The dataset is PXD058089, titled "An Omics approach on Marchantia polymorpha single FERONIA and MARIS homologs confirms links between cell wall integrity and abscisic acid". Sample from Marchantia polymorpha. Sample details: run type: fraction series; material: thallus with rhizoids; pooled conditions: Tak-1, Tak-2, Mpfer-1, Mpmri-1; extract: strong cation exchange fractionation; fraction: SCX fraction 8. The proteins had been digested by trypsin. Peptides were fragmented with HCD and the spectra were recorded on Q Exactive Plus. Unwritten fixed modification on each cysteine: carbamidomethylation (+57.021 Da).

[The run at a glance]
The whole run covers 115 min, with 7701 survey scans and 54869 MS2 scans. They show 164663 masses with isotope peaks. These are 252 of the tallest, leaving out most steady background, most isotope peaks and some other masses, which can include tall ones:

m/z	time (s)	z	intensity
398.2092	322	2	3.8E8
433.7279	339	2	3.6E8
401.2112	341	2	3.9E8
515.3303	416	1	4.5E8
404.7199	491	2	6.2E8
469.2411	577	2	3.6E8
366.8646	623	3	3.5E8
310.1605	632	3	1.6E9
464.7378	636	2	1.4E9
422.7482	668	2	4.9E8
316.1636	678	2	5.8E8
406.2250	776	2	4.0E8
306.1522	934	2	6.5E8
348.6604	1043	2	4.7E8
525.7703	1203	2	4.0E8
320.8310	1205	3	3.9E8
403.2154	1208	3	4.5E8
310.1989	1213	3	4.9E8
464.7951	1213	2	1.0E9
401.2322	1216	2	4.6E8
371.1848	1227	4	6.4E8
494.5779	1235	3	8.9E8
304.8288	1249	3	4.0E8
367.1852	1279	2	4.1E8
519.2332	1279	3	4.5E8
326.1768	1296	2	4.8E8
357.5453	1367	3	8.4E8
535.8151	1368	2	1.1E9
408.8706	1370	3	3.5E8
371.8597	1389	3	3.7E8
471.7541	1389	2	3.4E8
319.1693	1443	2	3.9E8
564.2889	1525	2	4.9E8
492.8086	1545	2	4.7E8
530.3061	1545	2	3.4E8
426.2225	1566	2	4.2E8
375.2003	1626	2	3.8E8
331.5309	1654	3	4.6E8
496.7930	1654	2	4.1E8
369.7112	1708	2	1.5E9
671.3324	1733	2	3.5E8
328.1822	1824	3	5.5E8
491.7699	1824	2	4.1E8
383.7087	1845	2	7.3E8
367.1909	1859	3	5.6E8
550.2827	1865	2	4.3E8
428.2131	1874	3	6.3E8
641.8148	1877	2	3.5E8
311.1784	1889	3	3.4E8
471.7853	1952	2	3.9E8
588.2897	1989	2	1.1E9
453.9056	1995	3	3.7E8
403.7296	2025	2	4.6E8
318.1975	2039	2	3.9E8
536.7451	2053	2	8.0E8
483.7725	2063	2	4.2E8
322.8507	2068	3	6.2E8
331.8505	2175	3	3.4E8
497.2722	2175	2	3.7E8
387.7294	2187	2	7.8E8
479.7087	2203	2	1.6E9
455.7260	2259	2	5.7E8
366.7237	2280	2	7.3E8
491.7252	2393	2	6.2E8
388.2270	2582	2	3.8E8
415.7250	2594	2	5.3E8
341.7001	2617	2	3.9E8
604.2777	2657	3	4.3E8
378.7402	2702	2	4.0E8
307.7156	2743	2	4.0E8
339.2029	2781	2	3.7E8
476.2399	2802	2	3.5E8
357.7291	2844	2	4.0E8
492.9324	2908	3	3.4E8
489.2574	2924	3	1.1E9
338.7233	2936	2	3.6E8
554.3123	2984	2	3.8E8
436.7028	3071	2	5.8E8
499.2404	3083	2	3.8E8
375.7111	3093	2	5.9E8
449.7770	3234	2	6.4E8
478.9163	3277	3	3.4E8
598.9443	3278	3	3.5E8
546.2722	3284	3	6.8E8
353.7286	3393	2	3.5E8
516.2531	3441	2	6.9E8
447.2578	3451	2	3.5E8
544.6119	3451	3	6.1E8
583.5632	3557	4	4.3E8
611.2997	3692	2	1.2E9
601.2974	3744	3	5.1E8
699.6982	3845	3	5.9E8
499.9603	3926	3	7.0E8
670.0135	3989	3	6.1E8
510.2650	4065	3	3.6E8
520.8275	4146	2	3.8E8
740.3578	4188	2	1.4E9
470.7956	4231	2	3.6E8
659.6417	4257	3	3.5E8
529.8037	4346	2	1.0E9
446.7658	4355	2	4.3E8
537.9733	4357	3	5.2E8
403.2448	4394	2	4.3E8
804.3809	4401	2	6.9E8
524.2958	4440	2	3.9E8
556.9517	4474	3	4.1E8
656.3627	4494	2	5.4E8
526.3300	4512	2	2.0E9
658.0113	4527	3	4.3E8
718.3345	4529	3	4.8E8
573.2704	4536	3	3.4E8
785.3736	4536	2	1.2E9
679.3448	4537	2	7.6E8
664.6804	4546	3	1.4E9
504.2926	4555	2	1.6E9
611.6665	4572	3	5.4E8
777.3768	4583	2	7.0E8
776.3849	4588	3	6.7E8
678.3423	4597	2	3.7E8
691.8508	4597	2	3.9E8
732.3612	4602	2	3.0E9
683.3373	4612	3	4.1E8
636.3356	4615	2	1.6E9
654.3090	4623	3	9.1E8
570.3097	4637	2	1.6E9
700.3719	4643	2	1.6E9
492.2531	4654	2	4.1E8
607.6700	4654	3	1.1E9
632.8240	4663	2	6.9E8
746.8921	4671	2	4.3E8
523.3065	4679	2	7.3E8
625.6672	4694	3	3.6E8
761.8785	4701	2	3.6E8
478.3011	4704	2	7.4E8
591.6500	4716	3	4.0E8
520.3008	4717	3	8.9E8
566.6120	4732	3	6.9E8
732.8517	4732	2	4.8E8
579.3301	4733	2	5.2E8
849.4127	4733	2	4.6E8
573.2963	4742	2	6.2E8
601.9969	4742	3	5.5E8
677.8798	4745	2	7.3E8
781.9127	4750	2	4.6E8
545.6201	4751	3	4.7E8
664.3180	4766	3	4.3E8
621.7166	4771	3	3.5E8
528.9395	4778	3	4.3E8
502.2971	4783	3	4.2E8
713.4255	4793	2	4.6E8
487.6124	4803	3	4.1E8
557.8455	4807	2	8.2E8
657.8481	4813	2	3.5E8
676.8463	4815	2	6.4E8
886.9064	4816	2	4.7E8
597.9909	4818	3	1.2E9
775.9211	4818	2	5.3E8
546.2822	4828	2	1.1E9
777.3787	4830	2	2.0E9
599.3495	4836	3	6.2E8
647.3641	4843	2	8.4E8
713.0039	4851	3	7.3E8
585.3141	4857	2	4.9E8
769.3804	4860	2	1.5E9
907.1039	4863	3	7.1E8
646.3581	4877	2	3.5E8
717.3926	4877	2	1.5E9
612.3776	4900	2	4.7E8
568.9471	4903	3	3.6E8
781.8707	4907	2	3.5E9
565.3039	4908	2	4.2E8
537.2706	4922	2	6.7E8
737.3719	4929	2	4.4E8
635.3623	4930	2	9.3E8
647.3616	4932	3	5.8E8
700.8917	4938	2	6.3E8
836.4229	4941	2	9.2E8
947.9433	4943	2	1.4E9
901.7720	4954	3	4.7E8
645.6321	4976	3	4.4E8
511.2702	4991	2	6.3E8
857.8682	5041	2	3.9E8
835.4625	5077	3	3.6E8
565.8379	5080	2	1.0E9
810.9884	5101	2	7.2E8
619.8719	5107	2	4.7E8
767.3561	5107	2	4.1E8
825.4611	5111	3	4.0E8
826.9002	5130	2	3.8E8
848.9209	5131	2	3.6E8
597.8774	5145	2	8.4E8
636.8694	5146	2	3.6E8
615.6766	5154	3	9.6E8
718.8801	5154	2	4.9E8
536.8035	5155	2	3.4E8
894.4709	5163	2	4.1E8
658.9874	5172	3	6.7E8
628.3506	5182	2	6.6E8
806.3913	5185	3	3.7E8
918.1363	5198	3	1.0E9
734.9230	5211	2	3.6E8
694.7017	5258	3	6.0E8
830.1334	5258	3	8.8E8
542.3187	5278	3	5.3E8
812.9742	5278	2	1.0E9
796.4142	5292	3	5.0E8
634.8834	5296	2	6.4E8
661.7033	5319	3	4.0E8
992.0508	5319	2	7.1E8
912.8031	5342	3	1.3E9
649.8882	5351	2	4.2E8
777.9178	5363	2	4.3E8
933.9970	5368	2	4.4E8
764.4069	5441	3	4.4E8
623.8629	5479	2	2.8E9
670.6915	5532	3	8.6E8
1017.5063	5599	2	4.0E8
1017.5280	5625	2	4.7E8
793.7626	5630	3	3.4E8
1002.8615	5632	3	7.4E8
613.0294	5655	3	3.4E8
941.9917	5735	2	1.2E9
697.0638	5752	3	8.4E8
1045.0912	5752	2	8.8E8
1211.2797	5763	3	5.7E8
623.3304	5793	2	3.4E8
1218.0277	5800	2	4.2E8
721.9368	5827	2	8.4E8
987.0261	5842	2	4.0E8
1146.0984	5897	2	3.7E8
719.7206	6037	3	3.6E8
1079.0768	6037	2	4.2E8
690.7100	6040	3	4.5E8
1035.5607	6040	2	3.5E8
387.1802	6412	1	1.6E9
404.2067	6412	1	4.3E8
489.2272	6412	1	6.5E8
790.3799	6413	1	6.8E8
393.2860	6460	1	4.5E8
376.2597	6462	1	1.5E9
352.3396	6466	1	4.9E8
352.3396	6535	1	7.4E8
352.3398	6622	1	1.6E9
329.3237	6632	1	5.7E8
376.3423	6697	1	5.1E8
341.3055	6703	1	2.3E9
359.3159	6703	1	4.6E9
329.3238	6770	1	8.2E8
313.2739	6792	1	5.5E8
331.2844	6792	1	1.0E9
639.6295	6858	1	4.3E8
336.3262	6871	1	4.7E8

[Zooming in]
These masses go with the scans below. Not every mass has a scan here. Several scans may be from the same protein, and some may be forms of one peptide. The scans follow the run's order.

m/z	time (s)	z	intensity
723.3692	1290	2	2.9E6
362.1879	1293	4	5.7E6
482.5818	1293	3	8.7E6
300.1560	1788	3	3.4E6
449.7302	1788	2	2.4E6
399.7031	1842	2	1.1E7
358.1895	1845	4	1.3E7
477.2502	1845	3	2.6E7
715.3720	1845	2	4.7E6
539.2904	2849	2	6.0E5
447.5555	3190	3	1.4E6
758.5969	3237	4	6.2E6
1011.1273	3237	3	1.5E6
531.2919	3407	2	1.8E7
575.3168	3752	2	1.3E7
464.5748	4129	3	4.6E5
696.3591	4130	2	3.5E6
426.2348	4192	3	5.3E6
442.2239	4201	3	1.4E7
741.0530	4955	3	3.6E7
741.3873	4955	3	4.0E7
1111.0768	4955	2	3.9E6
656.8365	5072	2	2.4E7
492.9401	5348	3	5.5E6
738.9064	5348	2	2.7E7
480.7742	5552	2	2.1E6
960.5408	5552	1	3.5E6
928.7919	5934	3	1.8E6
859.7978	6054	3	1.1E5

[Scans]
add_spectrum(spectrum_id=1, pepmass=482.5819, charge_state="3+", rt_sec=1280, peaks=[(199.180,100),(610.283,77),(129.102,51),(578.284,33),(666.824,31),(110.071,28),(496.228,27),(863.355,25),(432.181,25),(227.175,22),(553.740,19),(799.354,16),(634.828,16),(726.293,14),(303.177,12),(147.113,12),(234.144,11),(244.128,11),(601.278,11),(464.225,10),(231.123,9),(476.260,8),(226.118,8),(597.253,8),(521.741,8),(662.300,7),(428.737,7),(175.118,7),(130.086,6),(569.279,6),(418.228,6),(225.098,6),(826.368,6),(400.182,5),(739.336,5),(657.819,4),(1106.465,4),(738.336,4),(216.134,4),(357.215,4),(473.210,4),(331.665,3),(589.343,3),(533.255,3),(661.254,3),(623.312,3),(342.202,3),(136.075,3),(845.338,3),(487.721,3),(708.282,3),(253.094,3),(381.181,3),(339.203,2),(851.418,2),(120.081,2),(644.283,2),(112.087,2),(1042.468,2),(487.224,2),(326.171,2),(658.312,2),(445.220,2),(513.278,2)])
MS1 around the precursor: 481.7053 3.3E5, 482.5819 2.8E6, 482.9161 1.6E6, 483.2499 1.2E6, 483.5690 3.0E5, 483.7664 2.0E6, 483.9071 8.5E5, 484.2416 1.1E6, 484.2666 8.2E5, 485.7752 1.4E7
Peak labels:
ion	m/z
H immonium	110.07
y1-H2O	129.10
y1-NH3	130.09
y1	147.11
a2	199.18
y2-H2O	216.13
b2	227.18
y2	234.14
internal DK	244.13
internal ILD	342.20
internal LDK	357.22
y3	381.18
y7-CH4SO^2+	400.18
y4-CH4SO	418.23
y7^2+	432.18
y8-H2O^2+	487.22
y8-H2O^2+ M+1	487.72
y8^2+	496.23
y9-CH4SO^2+	521.74
y5-CH4SO	533.26
y9^2+	553.74
y10-CH4SO^2+	578.28
y5	597.25
y10-H2O^2+	601.28
y10^2+	610.28
y11-CH4SO^2+	634.83
y11-H2O^2+	657.82
y11-NH3^2+	658.31
y6-CH4SO	662.30
y11^2+	666.82
y6-H2O	708.28
y6	726.29
y7-CH4SO	799.35
y7-H2O	845.34
y7	863.36
Call: IILDKHEDTM[+15.9949]SK
Estimated confidence: 99%
Source protein: 26S proteasome non-ATPase regulatory subunit 1 homolog (AXG93_2458s1040, A0A176VH78)

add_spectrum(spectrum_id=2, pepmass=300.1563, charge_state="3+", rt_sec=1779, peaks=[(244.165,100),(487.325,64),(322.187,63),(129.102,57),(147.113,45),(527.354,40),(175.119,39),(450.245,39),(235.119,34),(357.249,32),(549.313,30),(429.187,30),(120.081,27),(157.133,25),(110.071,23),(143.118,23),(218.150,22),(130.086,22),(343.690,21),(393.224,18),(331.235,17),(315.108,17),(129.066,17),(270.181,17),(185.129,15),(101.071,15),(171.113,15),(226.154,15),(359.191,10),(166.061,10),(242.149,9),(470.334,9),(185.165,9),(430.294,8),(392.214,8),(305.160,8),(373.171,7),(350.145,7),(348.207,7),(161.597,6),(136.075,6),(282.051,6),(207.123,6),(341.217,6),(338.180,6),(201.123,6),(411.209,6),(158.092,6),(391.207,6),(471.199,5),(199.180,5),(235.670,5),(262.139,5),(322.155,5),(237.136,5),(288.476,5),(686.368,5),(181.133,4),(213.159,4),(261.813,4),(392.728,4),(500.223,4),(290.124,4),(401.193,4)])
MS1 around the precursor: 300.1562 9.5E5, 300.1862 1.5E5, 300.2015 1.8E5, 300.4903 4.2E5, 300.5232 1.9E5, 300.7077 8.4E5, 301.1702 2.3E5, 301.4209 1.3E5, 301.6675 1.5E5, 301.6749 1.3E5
Peak labels:
ion	m/z
H immonium	110.07
F immonium	120.08
y1-NH3	158.09
y2^2+	161.60
y1	175.12
y7^3+	261.81
y2-NH3	305.16
y2	322.19
y6^2+	343.69
b3	350.15
internal PHVG	391.21
y7^2+	392.21
y3	393.22
y4	450.25
y5	549.31
y6	686.37
Call: DPHVGAFR
Estimated confidence: 99%
Source protein: 26S proteasome non-ATPase regulatory subunit 1 homolog (AXG93_2458s1040, A0A176VH78)

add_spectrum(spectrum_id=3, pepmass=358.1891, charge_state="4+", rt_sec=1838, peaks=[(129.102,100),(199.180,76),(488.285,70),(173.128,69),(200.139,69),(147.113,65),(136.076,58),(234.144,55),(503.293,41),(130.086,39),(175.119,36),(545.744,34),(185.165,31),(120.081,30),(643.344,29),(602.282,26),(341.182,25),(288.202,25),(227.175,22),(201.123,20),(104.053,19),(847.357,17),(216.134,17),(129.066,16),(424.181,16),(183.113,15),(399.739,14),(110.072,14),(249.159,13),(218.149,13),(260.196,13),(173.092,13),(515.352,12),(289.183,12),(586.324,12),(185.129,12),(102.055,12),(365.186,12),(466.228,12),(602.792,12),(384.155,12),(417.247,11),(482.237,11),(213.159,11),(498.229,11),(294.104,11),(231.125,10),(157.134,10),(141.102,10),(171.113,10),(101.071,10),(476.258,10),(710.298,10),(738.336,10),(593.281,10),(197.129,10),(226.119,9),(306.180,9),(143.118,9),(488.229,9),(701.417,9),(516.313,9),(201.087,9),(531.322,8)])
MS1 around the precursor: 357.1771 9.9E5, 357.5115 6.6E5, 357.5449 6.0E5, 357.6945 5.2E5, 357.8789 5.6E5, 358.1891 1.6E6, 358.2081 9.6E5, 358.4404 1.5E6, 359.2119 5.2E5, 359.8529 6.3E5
Against scan 1, this peptide measures about 16.00 Da lighter. Recurring here: scan 1's b2, y1 and y2. Shifted by that mass, divided by the ion's charge: scan 1's y3 to 365.19, y6 to 710.30, y7 to 847.36, y7^2+ to 424.18, y8^2+ to 488.23.
Peak labels:
ion	m/z
E immonium	102.06
M immonium	104.05
H immonium	110.07
y1-H2O	129.10
y1-NH3	130.09
y1	147.11
a2	199.18
y2-H2O	216.13
b2	227.18
y2	234.14
y3	365.19
y7^2+	424.18
y4	466.23
y8^2+	488.23
y9^2+	545.74
y10-H2O^2+	593.28
y10^2+	602.28
y6	710.30
y7	847.36
Call: IILDKHEDTMSK
Estimated confidence: 99%
Source protein: 26S proteasome non-ATPase regulatory subunit 1 homolog (AXG93_2458s1040, A0A176VH78)

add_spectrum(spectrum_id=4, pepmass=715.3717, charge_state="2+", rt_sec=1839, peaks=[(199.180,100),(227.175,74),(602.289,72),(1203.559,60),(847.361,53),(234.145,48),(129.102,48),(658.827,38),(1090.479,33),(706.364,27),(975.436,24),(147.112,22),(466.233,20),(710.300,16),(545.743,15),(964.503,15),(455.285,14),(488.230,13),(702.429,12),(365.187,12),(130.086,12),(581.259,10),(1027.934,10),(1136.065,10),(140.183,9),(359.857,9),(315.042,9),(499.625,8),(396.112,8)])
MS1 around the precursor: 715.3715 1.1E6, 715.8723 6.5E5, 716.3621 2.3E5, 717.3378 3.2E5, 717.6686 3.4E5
Same neutral mass as scan 3, in a different charge state and at about the same time. The peaks in common include that scan's y2, y3, y4, y6, y7, y8^2+, y9^2+ and y10^2+.
Peak labels:
ion	m/z
y1-H2O	129.10
y1-NH3	130.09
y1	147.11
a2	199.18
b2	227.18
y2	234.15
y3	365.19
b4	455.29
y4	466.23
y8^2+	488.23
y9^2+	545.74
y5	581.26
y10^2+	602.29
y11^2+	658.83
b6-H2O	702.43
precursor-H2O^2+	706.36
y6	710.30
y7	847.36
b8	964.50
y9	1090.48
y10	1203.56
Call: IILDKHEDTMSK
Estimated confidence: 99%
Source protein: 26S proteasome non-ATPase regulatory subunit 1 homolog (AXG93_2458s1040, A0A176VH78)

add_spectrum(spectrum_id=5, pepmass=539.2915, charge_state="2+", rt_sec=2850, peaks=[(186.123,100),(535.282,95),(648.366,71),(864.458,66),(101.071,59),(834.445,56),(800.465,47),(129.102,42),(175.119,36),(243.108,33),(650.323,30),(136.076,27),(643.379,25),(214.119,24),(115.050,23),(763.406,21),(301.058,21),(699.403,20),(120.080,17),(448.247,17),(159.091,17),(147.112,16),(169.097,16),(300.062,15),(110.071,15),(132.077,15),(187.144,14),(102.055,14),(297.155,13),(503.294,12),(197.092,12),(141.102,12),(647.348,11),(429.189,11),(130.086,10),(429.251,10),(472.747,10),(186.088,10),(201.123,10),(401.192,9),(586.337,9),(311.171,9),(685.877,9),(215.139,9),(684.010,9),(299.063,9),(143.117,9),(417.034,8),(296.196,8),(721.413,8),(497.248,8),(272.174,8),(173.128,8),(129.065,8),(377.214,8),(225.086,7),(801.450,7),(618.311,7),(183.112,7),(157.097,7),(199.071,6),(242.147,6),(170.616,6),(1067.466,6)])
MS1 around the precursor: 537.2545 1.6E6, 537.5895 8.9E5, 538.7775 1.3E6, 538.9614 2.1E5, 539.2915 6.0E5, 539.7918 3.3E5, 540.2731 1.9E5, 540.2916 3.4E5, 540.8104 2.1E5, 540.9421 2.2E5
Peak labels:
ion	m/z
Q immonium	101.07
y1	175.12
a2	186.12
b2-NH3	197.09
b2	214.12
b3-H2O	297.16
y4	503.29
y5	650.32
y6	763.41
y7-CH4SO	800.47
y7	864.46
Call: NVTIM[+15.9949]LQSR
Estimated confidence: 99%
Source protein: 26S proteasome non-ATPase regulatory subunit 1 homolog (AXG93_2458s1040, A0A176VH78)
Apparently also in the isolation window: GGQWLSATTR, 2+, precursor 538.78. Ions: b2 115.05, b3 243.11, y3 377.21, b4 429.19, y4 448.25, y5 535.28, y6 648.37, y7 834.45

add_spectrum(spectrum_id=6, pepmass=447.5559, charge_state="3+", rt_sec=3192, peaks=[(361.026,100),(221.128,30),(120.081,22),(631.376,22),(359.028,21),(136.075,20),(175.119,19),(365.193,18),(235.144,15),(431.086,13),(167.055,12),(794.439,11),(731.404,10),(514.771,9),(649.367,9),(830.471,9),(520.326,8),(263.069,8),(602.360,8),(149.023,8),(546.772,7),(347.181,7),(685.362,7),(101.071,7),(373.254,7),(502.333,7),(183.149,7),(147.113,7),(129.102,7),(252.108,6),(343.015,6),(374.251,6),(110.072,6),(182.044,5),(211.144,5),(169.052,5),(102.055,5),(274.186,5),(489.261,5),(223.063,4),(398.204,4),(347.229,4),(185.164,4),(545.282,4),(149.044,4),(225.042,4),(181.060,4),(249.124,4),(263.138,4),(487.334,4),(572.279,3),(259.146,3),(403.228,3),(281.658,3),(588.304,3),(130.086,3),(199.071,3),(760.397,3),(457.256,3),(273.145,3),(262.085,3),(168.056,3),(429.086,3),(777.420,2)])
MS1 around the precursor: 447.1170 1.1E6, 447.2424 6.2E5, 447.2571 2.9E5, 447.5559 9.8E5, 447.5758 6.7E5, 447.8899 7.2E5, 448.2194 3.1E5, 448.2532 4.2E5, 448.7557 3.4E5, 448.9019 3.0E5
Peak labels:
ion	m/z
E immonium	102.06
F immonium	120.08
y1	175.12
a2	221.13
b2	249.12
y3	374.25
y8-CH4SO^2+	457.26
y4	487.33
y8^2+	489.26
y9-CH4SO^2+	514.77
y9^2+	546.77
y5	602.36
y6	731.40
y7	830.47
Call: TFDM[+15.9949]VEDIAKR
Estimated confidence: 99%
Source protein: Histidine kinase/HSP90-like ATPase domain-containing protein (AXG93_1217s1120, A0A176VSW0)
Apparently also in the isolation window: HNIPTQEFVVR, 3+, precursor 447.24. Ions: b2 252.11, y2 274.19, b3 365.19, y3 373.25, y4 520.33, y5 649.37, y6 777.42

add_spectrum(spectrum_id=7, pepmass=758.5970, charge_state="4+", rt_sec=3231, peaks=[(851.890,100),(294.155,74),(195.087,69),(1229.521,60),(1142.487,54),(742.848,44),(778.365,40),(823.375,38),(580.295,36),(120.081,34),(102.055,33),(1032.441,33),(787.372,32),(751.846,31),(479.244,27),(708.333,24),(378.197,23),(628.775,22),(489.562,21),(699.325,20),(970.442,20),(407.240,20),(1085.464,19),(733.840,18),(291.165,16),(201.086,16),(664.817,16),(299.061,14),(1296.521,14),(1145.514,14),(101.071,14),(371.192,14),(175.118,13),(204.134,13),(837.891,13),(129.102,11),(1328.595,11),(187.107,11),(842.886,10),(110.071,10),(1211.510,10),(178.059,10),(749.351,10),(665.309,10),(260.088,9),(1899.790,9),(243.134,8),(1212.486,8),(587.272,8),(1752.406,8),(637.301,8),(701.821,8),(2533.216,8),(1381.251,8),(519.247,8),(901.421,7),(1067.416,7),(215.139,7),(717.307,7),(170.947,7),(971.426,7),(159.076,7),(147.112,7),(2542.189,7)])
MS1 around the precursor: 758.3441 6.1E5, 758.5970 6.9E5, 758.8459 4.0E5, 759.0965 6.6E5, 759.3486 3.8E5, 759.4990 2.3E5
Peak labels:
ion	m/z
E immonium	102.06
H immonium	110.07
F immonium	120.08
y1-H2O	129.10
y1	147.11
internal SA	159.08
y2-NH3	187.11
b2	195.09
internal AE	201.09
y2	204.13
internal SGD	260.09
y3	291.17
b3	294.16
y4	378.20
b4	407.24
y5	479.24
y6	580.30
b15^2+	664.82
b16-H2O^2+	699.33
b16^2+	708.33
b17-H2O^2+	742.85
b17^2+	751.85
b18-H2O^2+	778.37
b18^2+	787.37
y8	823.38
b19-H2O^2+	842.89
b19^2+	851.89
b20^2+	901.42
y9	970.44
y10	1085.46
y11	1142.49
y12-H2O	1211.51
y12-NH3	1212.49
y12	1229.52
y13	1328.60
Call: GHVLGGSSPGHADVGSSAEVSGDFNETTSSGK via the M+1 peak
Estimated confidence: 99%
Source protein: 26S proteasome non-ATPase regulatory subunit 1 homolog (AXG93_2458s1040, A0A176VH78)

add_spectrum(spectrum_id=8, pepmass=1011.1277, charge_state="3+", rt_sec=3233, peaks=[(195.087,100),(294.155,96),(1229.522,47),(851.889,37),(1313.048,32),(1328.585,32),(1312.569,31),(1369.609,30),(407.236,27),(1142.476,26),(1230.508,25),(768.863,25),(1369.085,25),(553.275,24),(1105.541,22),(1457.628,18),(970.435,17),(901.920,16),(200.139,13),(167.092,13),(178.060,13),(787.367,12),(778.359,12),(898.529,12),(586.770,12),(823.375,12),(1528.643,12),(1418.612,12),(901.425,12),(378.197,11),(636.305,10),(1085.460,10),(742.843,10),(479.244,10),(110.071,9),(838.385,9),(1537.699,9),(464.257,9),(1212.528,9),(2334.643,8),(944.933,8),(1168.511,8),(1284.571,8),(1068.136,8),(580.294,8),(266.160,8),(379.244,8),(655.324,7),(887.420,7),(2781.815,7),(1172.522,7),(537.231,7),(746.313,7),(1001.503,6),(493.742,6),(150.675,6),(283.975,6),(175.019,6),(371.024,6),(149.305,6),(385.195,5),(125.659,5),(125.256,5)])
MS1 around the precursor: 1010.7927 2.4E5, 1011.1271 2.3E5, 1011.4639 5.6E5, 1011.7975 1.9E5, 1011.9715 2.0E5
Peak labels:
ion	m/z
H immonium	110.07
a2	167.09
b2	195.09
a3	266.16
b3	294.16
y4	378.20
a4	379.24
b4	407.24
b5	464.26
y5	479.24
b11^2+	493.74
y6	580.29
b13^2+	586.77
b14^2+	636.31
b17-H2O^2+	742.84
b18-H2O^2+	778.36
b18^2+	787.37
y8	823.38
b19^2+	851.89
b20^2+	901.43
b20^2+ M+1	901.92
b21^2+	944.93
y9	970.44
y10	1085.46
y11	1142.48
y24^2+	1168.51
b13	1172.52
y12	1229.52
y28^2+	1312.57
y13	1328.59
y29^2+	1369.09
y14	1457.63
y15	1528.64
Call: GHVLGGSSPGHADVGSSAEVSGDFNETTSSGK via the M+1 peak
Estimated confidence: 99%
Source protein: 26S proteasome non-ATPase regulatory subunit 1 homolog (AXG93_2458s1040, A0A176VH78)

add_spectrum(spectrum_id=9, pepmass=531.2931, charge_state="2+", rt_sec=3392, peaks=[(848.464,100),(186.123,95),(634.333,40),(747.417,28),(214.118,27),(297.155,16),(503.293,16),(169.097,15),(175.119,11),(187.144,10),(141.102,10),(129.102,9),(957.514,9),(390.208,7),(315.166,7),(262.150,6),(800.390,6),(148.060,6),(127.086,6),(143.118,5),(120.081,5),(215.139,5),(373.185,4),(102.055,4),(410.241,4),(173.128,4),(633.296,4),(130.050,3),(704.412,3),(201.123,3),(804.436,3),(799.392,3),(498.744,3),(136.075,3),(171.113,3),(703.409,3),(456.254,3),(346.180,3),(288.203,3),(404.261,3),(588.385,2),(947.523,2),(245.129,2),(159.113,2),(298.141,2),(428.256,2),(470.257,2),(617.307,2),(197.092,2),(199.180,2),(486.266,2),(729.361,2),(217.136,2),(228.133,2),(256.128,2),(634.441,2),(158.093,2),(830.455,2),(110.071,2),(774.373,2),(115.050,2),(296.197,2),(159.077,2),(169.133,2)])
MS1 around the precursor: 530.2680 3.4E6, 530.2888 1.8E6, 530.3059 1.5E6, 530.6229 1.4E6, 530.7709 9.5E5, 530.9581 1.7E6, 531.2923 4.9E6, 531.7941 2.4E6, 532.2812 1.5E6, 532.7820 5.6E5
Relative to scan 5, the neutral mass is about 16.00 Da lighter. Recurring here: scan 5's b2, y1 and y4. Moved by the same mass: that scan's y5 to 634.33, y6 to 747.42, y7 to 848.46.
Peak labels:
ion	m/z
y1-NH3	158.09
internal VT-CO	173.13
y1	175.12
a2	186.12
internal TI-CO	187.14
b2-NH3	197.09
internal VT	201.12
b2	214.12
internal TI	215.14
y2	262.15
b3-H2O	297.16
b3-NH3	298.14
b3	315.17
internal TIM	346.18
y3-NH3	373.19
y3	390.21
b4-H2O	410.24
y4-NH3	486.27
y4	503.29
y5-NH3	617.31
y5	634.33
y6	747.42
y7-H2O	830.46
y7	848.46
Call: NVTIMLQSR
Estimated confidence: 99%
Source protein: 26S proteasome non-ATPase regulatory subunit 1 homolog (AXG93_2458s1040, A0A176VH78)

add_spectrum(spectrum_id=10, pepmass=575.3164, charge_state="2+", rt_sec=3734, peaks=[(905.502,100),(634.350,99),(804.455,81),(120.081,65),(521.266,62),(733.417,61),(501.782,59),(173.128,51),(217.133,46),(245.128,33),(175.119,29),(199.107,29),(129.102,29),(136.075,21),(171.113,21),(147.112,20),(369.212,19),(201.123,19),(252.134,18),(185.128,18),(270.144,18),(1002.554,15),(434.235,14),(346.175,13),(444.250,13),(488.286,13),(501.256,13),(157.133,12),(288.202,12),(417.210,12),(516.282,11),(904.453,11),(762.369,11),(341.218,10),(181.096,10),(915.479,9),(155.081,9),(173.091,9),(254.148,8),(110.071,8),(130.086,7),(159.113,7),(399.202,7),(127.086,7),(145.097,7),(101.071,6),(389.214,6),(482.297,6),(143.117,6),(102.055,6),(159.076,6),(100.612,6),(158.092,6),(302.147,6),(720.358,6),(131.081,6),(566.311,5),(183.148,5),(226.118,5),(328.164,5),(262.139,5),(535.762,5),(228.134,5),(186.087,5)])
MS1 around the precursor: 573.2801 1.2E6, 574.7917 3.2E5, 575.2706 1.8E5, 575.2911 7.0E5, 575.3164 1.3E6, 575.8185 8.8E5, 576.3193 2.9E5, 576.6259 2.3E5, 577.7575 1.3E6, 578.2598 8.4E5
Peak labels:
ion	m/z
F immonium	120.08
internal SA-CO	131.08
internal AV-CO	143.12
internal TA-CO	145.10
internal TA-H2O	155.08
y1-NH3	158.09
internal SA	159.08
internal AV	171.11
internal TA	173.09
internal LS-CO	173.13
y1	175.12
internal PT-H2O	181.10
internal PT	199.11
internal LS	201.12
a2	217.13
b2	245.13
y5-H2O^2+	252.13
internal PTA	270.14
b3-H2O	328.16
b3	346.18
internal PTAV	369.21
b4-H2O	399.20
b4	417.21
y4	434.24
y9-H2O^2+	444.25
internal PTAVL	482.30
a5	488.29
y10^2+	501.78
b5	516.28
y5	521.27
precursor-H2O^2+	566.31
y6	634.35
y7	733.42
y8	804.46
y9	905.50
y10	1002.55
Call: FPTAVLSTSAR
Estimated confidence: 99%
Source protein: 26S proteasome non-ATPase regulatory subunit 1 homolog (AXG93_2458s1040, A0A176VH78)

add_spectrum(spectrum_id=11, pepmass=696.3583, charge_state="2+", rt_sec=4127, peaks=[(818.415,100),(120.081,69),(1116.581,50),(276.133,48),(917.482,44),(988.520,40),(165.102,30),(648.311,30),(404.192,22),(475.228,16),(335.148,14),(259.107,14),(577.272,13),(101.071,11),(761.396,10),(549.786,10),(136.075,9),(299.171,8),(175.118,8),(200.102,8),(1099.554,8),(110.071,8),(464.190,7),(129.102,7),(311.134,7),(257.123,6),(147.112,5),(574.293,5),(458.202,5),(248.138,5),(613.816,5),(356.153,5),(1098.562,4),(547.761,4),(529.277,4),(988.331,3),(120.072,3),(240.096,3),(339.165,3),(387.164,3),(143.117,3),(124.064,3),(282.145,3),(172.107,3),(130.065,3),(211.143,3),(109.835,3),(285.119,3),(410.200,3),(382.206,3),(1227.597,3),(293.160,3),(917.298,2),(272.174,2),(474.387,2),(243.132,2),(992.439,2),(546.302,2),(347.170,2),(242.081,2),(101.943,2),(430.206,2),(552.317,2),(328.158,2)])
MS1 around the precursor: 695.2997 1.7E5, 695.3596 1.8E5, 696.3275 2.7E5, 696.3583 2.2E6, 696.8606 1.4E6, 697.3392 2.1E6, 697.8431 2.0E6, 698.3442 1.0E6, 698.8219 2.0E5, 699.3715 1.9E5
Peak labels:
ion	m/z
Q immonium	101.07
F immonium	120.08
internal QA-CO	172.11
y1	175.12
internal QA	200.10
internal LE	243.13
a2	248.14
internal QQ	257.12
b2-NH3	259.11
b2	276.13
internal QAV	299.17
internal QQA	328.16
y2	335.15
b3-NH3	387.16
b3	404.19
b4-NH3	458.20
y3	464.19
b4	475.23
a5	546.30
y10-H2O^2+	549.79
b5	574.29
y4	577.27
y11-H2O^2+	613.82
y5	648.31
y6	761.40
y7	818.42
y8	917.48
y9	988.52
y10-H2O	1098.56
y10-NH3	1099.55
y10	1116.58
Call: FQQAVGIALECR
Estimated confidence: 99%
Source protein: 26S proteasome non-ATPase regulatory subunit 1 homolog (AXG93_2458s1040, A0A176VH78)

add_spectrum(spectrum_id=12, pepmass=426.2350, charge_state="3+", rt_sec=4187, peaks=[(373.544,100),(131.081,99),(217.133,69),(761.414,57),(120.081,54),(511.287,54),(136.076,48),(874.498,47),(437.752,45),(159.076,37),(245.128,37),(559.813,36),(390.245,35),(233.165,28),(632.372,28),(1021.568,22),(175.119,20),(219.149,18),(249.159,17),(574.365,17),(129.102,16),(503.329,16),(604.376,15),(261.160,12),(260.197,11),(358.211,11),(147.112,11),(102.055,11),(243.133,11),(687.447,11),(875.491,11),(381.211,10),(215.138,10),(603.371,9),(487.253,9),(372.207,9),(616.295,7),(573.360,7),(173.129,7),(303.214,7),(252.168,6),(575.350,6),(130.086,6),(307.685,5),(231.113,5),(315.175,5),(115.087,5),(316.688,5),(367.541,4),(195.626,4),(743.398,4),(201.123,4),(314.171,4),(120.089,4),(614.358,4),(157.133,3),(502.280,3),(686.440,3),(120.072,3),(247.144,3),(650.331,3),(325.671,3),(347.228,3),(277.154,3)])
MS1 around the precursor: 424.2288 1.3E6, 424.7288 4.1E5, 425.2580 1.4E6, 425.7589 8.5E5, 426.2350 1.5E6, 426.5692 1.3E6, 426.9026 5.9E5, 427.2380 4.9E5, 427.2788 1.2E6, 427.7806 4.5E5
Peak labels:
ion	m/z
E immonium	102.06
F immonium	120.08
a2	131.08
b2	159.08
internal LS-CO	173.13
y1	175.12
y3^2+	195.63
internal LS	201.12
internal LE-CO	215.14
internal PF-CO	217.13
internal FL-CO	233.17
internal LE	243.13
internal PF	245.13
y4^2+	252.17
internal FL	261.16
y2	303.21
y5-H2O^2+	307.69
y5^2+	316.69
internal PFL	358.21
y6-H2O^2+	372.21
y9^3+	373.54
y6^2+	381.21
y3	390.25
y7^2+	437.75
internal PFLE	487.25
y8-H2O^2+	502.28
y4	503.33
y8^2+	511.29
y9^2+	559.81
y5-H2O	614.36
internal PFLEE	616.30
y5	632.37
y6-H2O	743.40
y6	761.41
y7	874.50
y8	1021.57
Call: SAPFLEELSKR
Estimated confidence: 99%
Source protein: Histidine kinase/HSP90-like ATPase domain-containing protein (AXG93_1217s1120, A0A176VSW0)

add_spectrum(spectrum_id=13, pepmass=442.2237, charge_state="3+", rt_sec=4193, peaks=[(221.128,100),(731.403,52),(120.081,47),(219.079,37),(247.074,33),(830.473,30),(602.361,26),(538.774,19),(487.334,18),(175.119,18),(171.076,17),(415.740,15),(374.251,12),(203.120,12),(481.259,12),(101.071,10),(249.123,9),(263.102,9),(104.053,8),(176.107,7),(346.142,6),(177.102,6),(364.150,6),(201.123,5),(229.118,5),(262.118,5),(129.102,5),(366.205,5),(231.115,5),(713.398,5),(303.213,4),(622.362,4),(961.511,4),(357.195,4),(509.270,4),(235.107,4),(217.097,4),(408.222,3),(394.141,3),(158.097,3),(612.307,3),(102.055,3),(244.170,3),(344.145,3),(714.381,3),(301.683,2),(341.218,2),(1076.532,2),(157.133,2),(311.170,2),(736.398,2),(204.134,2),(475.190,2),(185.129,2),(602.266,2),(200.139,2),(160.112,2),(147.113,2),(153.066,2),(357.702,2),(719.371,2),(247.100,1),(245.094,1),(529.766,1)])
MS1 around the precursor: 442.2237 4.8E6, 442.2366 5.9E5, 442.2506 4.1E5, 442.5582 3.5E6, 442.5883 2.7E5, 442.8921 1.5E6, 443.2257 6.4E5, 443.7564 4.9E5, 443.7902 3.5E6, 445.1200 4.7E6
Relative to scan 6, this peptide measures about 16.00 Da lighter. Recurring here: that scan's b2, y1, y3, y4, y5, y6 and y7. Shifted by that mass, divided by the ion's charge: that scan's y8^2+ to 481.26, y9^2+ to 538.77.
Peak labels:
ion	m/z
E immonium	102.06
M immonium	104.05
F immonium	120.08
internal IA-CO	157.13
y1	175.12
internal IA	185.13
internal AK	200.14
internal VE-CO	201.12
internal DM-CO	219.08
a2	221.13
internal VE	229.12
b2-H2O	231.12
internal FD-CO	235.11
y4^2+	244.17
internal DM	247.07
b2	249.12
internal FD	263.10
y5^2+	301.68
y2	303.21
internal VED	344.15
b3-H2O	346.14
b3	364.15
y6^2+	366.21
y3	374.25
internal FDM	394.14
y7^2+	415.74
y8^2+	481.26
y4	487.33
y9-H2O^2+	529.77
y9^2+	538.77
y5	602.36
y10^2+	612.31
y6-H2O	713.40
y6-NH3	714.38
y6	731.40
y7	830.47
y8	961.51
y9	1076.53
Call: TFDMVEDIAKR
Estimated confidence: 99%
Source protein: Histidine kinase/HSP90-like ATPase domain-containing protein (AXG93_1217s1120, A0A176VSW0)

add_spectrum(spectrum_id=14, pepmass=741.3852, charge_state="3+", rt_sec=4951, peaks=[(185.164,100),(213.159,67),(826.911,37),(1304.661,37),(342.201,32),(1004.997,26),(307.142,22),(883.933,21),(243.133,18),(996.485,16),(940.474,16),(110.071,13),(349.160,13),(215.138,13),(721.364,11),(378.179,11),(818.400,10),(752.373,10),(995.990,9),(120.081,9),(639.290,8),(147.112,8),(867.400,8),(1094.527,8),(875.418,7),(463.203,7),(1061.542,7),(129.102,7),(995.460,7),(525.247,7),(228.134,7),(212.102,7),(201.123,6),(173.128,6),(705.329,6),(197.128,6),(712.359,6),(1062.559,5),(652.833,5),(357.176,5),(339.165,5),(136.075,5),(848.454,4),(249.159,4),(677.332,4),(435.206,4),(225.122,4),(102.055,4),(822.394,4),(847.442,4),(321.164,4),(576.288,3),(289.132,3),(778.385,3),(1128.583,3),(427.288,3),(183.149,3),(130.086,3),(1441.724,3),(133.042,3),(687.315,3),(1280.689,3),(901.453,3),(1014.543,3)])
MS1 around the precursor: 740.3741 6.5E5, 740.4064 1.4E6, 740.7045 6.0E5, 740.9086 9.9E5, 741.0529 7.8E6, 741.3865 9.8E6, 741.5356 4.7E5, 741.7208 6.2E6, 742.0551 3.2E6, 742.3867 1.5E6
Peak labels:
ion	m/z
E immonium	102.06
H immonium	110.07
F immonium	120.08
y1-H2O	129.10
y1-NH3	130.09
C(cam) immonium	133.04
y1	147.11
a2	185.16
internal NP	212.10
b2	213.16
internal LE-CO	215.14
internal LE-H2O	225.12
internal IN	228.13
internal LE	243.13
y2-H2O	289.13
y2	307.14
internal EIN-H2O	339.17
b3	342.20
internal PNH	349.16
internal EIN	357.18
y3	378.18
internal NPNH	463.20
y4	525.25
y5	639.29
y11^2+	652.83
y12-H2O^2+	712.36
y12^2+	721.36
y6	752.37
y13^2+	778.39
y14-NH3^2+	818.40
y14^2+	826.91
y7	867.40
y15-NH3^2+	875.42
y15^2+	883.93
y16^2+	940.47
y8	995.46
y17-H2O^2+	995.99
y17-NH3^2+	996.49
y17^2+	1005.00
y18^2+	1061.54
y9	1094.53
y11	1304.66
y12	1441.72
Call: VLEINPNHPIVQDLNFACK via the M+1 peak
Estimated confidence: 99%
Source protein: Histidine kinase/HSP90-like ATPase domain-containing protein (AXG93_1217s1120, A0A176VSW0)

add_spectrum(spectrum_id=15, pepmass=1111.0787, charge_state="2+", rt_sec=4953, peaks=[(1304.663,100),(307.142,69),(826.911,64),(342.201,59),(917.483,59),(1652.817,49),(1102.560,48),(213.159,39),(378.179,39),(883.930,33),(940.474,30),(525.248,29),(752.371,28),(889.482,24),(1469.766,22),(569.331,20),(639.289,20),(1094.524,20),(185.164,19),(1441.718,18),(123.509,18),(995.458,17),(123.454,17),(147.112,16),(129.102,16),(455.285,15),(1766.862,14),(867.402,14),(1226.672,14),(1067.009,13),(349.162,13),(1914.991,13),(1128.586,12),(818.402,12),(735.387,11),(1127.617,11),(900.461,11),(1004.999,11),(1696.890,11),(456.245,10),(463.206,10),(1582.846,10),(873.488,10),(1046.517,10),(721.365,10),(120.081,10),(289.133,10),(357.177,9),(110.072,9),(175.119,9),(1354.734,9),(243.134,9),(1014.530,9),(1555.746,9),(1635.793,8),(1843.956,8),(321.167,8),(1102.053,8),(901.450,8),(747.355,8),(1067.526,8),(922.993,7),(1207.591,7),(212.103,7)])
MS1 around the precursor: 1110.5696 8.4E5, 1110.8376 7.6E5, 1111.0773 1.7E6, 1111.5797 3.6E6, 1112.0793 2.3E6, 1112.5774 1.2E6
Peak labels:
ion	m/z
H immonium	110.07
F immonium	120.08
y1-H2O	129.10
y1	147.11
a2	185.16
internal NP	212.10
b2	213.16
internal LE	243.13
y2-H2O	289.13
y2	307.14
b3	342.20
internal PNH	349.16
internal EIN	357.18
y3	378.18
b4	455.29
internal IVQD	456.25
internal NPNH	463.21
y4	525.25
b5	569.33
y5	639.29
y12^2+	721.37
b13^2+	735.39
y6	752.37
y14-NH3^2+	818.40
y14^2+	826.91
y7	867.40
y15^2+	883.93
a8	889.48
b8-NH3	900.46
b8	917.48
y16^2+	940.47
y8	995.46
y17^2+	1005.00
b9	1014.53
y9	1094.52
precursor-H2O^2+	1102.05
precursor-NH3^2+	1102.56
b10	1127.62
b11	1226.67
y11	1304.66
b12	1354.73
y12	1441.72
b13	1469.77
y13	1555.75
b14	1582.85
y14-NH3	1635.79
y14	1652.82
b15	1696.89
y15	1766.86
b16	1843.96
b17	1914.99
Call: VLEINPNHPIVQDLNFACK
Estimated confidence: 99%
Source protein: Histidine kinase/HSP90-like ATPase domain-containing protein (AXG93_1217s1120, A0A176VSW0)

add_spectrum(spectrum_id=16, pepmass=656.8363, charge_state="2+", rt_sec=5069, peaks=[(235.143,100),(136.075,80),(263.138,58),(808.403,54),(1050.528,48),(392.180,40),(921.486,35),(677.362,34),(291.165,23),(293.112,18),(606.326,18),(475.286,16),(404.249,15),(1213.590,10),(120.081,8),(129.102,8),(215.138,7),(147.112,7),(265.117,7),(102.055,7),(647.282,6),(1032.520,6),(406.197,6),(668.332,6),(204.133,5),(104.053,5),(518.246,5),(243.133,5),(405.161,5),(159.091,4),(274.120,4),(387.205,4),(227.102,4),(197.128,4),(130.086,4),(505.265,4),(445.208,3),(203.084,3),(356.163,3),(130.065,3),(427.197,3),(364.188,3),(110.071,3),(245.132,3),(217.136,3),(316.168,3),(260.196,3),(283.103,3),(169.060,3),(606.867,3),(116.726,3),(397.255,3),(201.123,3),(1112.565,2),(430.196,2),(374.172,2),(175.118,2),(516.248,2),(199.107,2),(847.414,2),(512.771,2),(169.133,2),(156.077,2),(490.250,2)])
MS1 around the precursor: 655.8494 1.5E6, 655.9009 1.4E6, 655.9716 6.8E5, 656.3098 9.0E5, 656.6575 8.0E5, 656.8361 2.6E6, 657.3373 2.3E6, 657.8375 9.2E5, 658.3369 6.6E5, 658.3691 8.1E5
Peak labels:
ion	m/z
E immonium	102.06
M immonium	104.05
y1-H2O	129.10
y1-NH3	130.09
Y immonium	136.08
y1	147.11
internal LS	201.12
internal MA	203.08
y2	204.13
internal EI-CO	215.14
internal IM-CO	217.14
a2	235.14
internal EI	243.13
internal IM	245.13
b2	263.14
internal YE-CO	265.12
internal AMA	274.12
y3	291.17
internal YE	293.11
internal IMA	316.17
a3	364.19
b3-H2O	374.17
internal AMAL	387.21
b3	392.18
y4	404.25
internal MAMA	405.16
internal YEI	406.20
internal EIMA	445.21
y5	475.29
b4	505.27
y6	606.33
y7	677.36
y8	808.40
y9	921.49
y10-H2O	1032.52
y10	1050.53
y11	1213.59
Call: VYEIMAMALSGK
Estimated confidence: 99%
Source protein: Histidine kinase/HSP90-like ATPase domain-containing protein (AXG93_1217s1120, A0A176VSW0)

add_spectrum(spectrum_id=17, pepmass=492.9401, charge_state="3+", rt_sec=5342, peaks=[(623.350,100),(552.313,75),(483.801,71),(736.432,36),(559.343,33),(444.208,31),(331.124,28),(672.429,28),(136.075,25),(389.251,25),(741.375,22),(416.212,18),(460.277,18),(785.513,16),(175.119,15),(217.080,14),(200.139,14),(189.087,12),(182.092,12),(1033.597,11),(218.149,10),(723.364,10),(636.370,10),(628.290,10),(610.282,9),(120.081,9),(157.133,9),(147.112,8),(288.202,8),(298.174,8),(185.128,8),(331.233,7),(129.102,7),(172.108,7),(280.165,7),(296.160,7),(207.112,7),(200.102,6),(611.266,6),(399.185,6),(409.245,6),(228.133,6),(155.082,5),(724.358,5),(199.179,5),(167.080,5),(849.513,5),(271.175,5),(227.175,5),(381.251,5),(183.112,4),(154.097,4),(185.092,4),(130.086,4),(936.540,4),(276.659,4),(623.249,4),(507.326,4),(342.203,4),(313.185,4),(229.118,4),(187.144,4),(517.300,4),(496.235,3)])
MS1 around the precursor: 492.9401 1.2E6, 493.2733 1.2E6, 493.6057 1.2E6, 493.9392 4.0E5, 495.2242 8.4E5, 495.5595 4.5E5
Peak labels:
ion	m/z
Y immonium	136.08
internal LA-CO	157.13
internal PS-H2O	167.08
y1	175.12
internal PS	185.09
internal LA	185.13
a2	189.09
internal LL-CO	199.18
internal NI-CO	200.14
b2	217.08
internal LL	227.18
internal NI	228.13
y2-NH3	271.18
y4^2+	276.66
internal IPS-H2O	280.17
y2	288.20
internal IPS	298.17
b3	331.12
y3	389.25
a4	416.21
b4	444.21
y9^2+	517.30
y4	552.31
b6-H2O	610.28
b6-NH3	611.27
y5	623.35
b6	628.29
b7-H2O	723.36
b7-NH3	724.36
y6	736.43
b7	741.38
y7	849.51
y8	936.54
y9	1033.60
Call: SENIPSLLAYTLR
Estimated confidence: 99%
Source protein: 26S proteasome non-ATPase regulatory subunit 1 homolog (AXG93_2458s1040, A0A176VH78)

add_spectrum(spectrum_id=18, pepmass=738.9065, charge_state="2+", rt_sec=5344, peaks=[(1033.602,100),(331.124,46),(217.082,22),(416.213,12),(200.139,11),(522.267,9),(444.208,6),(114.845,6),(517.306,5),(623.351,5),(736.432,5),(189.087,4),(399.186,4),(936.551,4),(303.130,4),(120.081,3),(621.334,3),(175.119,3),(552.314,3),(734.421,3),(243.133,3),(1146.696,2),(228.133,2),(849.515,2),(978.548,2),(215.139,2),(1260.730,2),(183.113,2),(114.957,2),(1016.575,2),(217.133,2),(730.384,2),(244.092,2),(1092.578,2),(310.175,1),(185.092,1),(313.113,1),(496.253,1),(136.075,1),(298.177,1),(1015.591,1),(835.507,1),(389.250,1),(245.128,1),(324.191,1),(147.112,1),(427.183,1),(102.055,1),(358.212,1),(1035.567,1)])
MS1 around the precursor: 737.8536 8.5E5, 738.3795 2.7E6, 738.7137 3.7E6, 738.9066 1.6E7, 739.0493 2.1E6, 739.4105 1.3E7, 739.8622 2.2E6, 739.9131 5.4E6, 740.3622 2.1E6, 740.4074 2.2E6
The same neutral mass as scan 17, at another charge and at about the same time. Recurring here: that scan's y3, y4, y5, y6, y7, y8, y9 and y9^2+.
Peak labels:
ion	m/z
E immonium	102.06
Y immonium	136.08
y1	175.12
internal PS	185.09
a2	189.09
internal NI-CO	200.14
internal TL	215.14
b2	217.08
internal NI	228.13
internal EN	244.09
internal IPS	298.18
a3	303.13
b3-H2O	313.11
b3	331.12
y3	389.25
a4	416.21
b4-NH3	427.18
b4	444.21
y9^2+	517.31
y4	552.31
y5	623.35
y6	736.43
y7	849.52
y8	936.55
y9-H2O	1015.59
y9-NH3	1016.58
y9	1033.60
y10	1146.70
y11	1260.73
Call: SENIPSLLAYTLR
Estimated confidence: 99%
Source protein: 26S proteasome non-ATPase regulatory subunit 1 homolog (AXG93_2458s1040, A0A176VH78)

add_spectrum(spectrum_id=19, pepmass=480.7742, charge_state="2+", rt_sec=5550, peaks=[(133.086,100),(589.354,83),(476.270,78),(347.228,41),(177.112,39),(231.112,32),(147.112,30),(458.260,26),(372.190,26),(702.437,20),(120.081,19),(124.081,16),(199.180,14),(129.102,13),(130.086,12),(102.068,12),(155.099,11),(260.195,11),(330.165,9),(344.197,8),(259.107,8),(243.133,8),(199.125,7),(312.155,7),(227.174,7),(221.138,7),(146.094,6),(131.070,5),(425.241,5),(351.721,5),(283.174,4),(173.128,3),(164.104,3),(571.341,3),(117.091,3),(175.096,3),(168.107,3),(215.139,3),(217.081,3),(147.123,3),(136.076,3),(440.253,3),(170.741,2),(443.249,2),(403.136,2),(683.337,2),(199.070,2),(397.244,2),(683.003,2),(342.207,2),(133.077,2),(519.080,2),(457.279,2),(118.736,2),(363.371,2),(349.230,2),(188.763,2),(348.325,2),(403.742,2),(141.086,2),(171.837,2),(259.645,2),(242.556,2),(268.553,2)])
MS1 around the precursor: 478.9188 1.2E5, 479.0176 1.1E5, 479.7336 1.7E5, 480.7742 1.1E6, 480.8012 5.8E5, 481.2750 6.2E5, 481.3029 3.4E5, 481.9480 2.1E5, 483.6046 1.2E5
Peak labels:
ion	m/z
F immonium	120.08
y1-H2O	129.10
y1-NH3	130.09
y1	147.11
internal ES-H2O	199.07
internal LL-CO	199.18
internal LE-CO	215.14
internal ES	217.08
internal LL	227.17
a2	231.11
internal LE	243.13
b2	259.11
y2	260.20
internal LES-H2O	312.16
internal LES	330.17
a3	344.20
y3	347.23
y6^2+	351.72
b3	372.19
internal LLES	443.25
y4-H2O	458.26
y4	476.27
y5-H2O	571.34
y5	589.35
b6-H2O	683.34
y6	702.44
Call: [-17.0265]-QFLLESLK
Estimated confidence: 99%
Source protein: 26S proteasome non-ATPase regulatory subunit 1 homolog (AXG93_2458s1040, A0A176VH78)

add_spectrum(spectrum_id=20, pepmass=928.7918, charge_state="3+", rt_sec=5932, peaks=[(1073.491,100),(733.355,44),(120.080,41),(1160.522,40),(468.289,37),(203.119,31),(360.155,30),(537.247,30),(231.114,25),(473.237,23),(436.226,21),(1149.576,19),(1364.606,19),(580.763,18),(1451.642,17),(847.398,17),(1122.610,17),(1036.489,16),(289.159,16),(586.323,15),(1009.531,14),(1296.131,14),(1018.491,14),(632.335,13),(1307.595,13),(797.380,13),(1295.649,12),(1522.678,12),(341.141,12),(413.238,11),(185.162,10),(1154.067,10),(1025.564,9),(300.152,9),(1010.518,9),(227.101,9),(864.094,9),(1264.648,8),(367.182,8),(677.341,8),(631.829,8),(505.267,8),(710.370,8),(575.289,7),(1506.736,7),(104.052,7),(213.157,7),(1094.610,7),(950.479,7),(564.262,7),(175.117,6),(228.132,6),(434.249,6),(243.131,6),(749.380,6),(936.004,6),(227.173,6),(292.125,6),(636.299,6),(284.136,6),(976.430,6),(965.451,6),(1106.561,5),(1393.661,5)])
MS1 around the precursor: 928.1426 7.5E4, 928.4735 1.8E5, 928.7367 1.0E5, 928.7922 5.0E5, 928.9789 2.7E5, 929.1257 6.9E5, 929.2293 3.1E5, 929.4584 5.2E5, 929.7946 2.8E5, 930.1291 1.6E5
Peak labels:
ion	m/z
M immonium	104.05
F immonium	120.08
y1	175.12
a2	203.12
internal PE	227.10
internal LL	227.17
b2	231.11
internal EL	243.13
y3	289.16
internal SGF	292.13
internal PEN	341.14
b3	360.16
y7^2+	367.18
y4	436.23
b4	473.24
y10^2+	537.25
y11^2+	580.76
b5	586.32
y6	636.30
y7	733.36
b6	749.38
y8	847.40
b8	965.45
y9	976.43
b9	1036.49
y10	1073.49
b10	1149.58
y11	1160.52
y12	1307.60
y13	1364.61
y14	1451.64
y15	1522.68
Call: MVELLYDTALLASGFSPENPAEFGGR
Estimated confidence: 99%
Source protein: Histidine kinase/HSP90-like ATPase domain-containing protein (AXG93_1217s1120, A0A176VSW0)
Apparently also in the isolation window: IVSDRNPLNLPWGEMGVDLVIEGTGVFVDKEGAGK, 4+, precursor 928.73. Ions: b2 213.16, y9 950.48, b9 1009.53, b10 1122.61, y13 1264.65

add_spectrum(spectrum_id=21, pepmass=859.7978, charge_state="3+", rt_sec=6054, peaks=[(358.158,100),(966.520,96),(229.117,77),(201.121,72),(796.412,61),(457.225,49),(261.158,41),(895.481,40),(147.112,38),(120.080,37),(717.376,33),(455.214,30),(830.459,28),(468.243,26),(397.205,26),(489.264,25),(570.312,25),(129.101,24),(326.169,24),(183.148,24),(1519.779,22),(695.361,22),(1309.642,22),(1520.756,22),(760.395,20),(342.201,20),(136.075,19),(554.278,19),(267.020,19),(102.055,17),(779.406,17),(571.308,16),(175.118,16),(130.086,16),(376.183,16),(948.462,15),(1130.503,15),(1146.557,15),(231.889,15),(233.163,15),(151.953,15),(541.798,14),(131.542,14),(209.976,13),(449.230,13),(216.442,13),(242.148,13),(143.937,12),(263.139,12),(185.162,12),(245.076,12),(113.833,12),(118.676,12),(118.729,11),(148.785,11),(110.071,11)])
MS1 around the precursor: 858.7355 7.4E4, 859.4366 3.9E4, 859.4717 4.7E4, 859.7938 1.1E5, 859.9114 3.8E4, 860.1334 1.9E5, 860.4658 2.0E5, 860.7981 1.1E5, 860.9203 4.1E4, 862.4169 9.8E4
Peak labels:
ion	m/z
E immonium	102.06
F immonium	120.08
y1-H2O	129.10
y1-NH3	130.09
Y immonium	136.08
y1	147.11
a2	201.12
b2	229.12
internal LF-CO	233.16
internal DE	245.08
internal LF	261.16
internal VEP	326.17
internal LEV	342.20
b3	358.16
y3	397.21
b4	457.23
y4	468.24
internal EVLF	489.26
internal PIDEV	554.28
b5	570.31
y6	695.36
b6	717.38
y14^2+	760.40
y7	796.41
b7	830.46
y8	895.48
y9	966.52
y12	1309.64
y14	1519.78
Call: DLEVLFLVEPIDEVAVTNLASYK
Estimated confidence: 99%
Source protein: Histidine kinase/HSP90-like ATPase domain-containing protein (AXG93_1217s1120, A0A176VSW0)

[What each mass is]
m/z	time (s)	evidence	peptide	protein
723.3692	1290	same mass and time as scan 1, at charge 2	IILDKHEDTM[+15.9949]SK	26S proteasome non-ATPase regulatory subunit 1 homolog (A0A176VH78)
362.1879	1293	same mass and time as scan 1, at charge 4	IILDKHEDTM[+15.9949]SK	26S proteasome non-ATPase regulatory subunit 1 homolog (A0A176VH78)
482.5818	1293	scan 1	IILDKHEDTM[+15.9949]SK	26S proteasome non-ATPase regulatory subunit 1 homolog (A0A176VH78)
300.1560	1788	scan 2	DPHVGAFR	26S proteasome non-ATPase regulatory subunit 1 homolog (A0A176VH78)
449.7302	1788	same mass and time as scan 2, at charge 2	DPHVGAFR	26S proteasome non-ATPase regulatory subunit 1 homolog (A0A176VH78)
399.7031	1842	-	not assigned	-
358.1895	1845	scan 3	IILDKHEDTMSK	26S proteasome non-ATPase regulatory subunit 1 homolog (A0A176VH78)
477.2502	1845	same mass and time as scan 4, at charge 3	IILDKHEDTMSK	26S proteasome non-ATPase regulatory subunit 1 homolog (A0A176VH78)
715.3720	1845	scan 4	IILDKHEDTMSK	26S proteasome non-ATPase regulatory subunit 1 homolog (A0A176VH78)
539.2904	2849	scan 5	NVTIM[+15.9949]LQSR	26S proteasome non-ATPase regulatory subunit 1 homolog (A0A176VH78)
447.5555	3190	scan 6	TFDM[+15.9949]VEDIAKR	Histidine kinase/HSP90-like ATPase domain-containing protein (A0A176VSW0)
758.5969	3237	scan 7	GHVLGGSSPGHADVGSSAEVSGDFNETTSSGK via the M+1 peak	26S proteasome non-ATPase regulatory subunit 1 homolog (A0A176VH78)
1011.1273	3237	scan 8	GHVLGGSSPGHADVGSSAEVSGDFNETTSSGK via the M+1 peak	26S proteasome non-ATPase regulatory subunit 1 homolog (A0A176VH78)
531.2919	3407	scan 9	NVTIMLQSR	26S proteasome non-ATPase regulatory subunit 1 homolog (A0A176VH78)
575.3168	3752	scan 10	FPTAVLSTSAR	26S proteasome non-ATPase regulatory subunit 1 homolog (A0A176VH78)
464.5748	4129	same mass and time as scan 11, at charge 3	FQQAVGIALECR	26S proteasome non-ATPase regulatory subunit 1 homolog (A0A176VH78)
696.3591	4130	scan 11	FQQAVGIALECR	26S proteasome non-ATPase regulatory subunit 1 homolog (A0A176VH78)
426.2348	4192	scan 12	SAPFLEELSKR	Histidine kinase/HSP90-like ATPase domain-containing protein (A0A176VSW0)
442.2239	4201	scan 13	TFDMVEDIAKR	Histidine kinase/HSP90-like ATPase domain-containing protein (A0A176VSW0)
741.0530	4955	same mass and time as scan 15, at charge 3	VLEINPNHPIVQDLNFACK	Histidine kinase/HSP90-like ATPase domain-containing protein (A0A176VSW0)
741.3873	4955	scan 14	VLEINPNHPIVQDLNFACK via the M+1 peak	Histidine kinase/HSP90-like ATPase domain-containing protein (A0A176VSW0)
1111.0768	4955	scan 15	VLEINPNHPIVQDLNFACK	Histidine kinase/HSP90-like ATPase domain-containing protein (A0A176VSW0)
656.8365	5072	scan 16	VYEIMAMALSGK	Histidine kinase/HSP90-like ATPase domain-containing protein (A0A176VSW0)
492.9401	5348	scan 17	SENIPSLLAYTLR	26S proteasome non-ATPase regulatory subunit 1 homolog (A0A176VH78)
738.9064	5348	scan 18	SENIPSLLAYTLR	26S proteasome non-ATPase regulatory subunit 1 homolog (A0A176VH78)
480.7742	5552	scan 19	[-17.0265]-QFLLESLK	26S proteasome non-ATPase regulatory subunit 1 homolog (A0A176VH78)
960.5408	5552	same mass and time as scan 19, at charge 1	[-17.0265]-QFLLESLK	26S proteasome non-ATPase regulatory subunit 1 homolog (A0A176VH78)
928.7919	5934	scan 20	MVELLYDTALLASGFSPENPAEFGGR	Histidine kinase/HSP90-like ATPase domain-containing protein (A0A176VSW0)
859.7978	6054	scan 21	DLEVLFLVEPIDEVAVTNLASYK	Histidine kinase/HSP90-like ATPase domain-containing protein (A0A176VSW0)

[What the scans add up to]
- Scans 1, 2, 3, 4, 5, 7, 8, 9, 10, 11, 17, 18 and 19: 8 peptides of 26S proteasome non-ATPase regulatory subunit 1 homolog (AXG93_2458s1040, A0A176VH78). These scans cover residues 199-210, 222-234, 567-574, 810-817, 823-834, 850-858, 935-945 and 958-989 of its 1105 residues.
- Scans 6, 12, 13, 14, 15, 16, 20 and 21: 6 peptides of Histidine kinase/HSP90-like ATPase domain-containing protein (AXG93_1217s1120, A0A176VSW0). These scans cover residues 515-525, 601-634, 728-746 and 757-794 of its 1444 residues.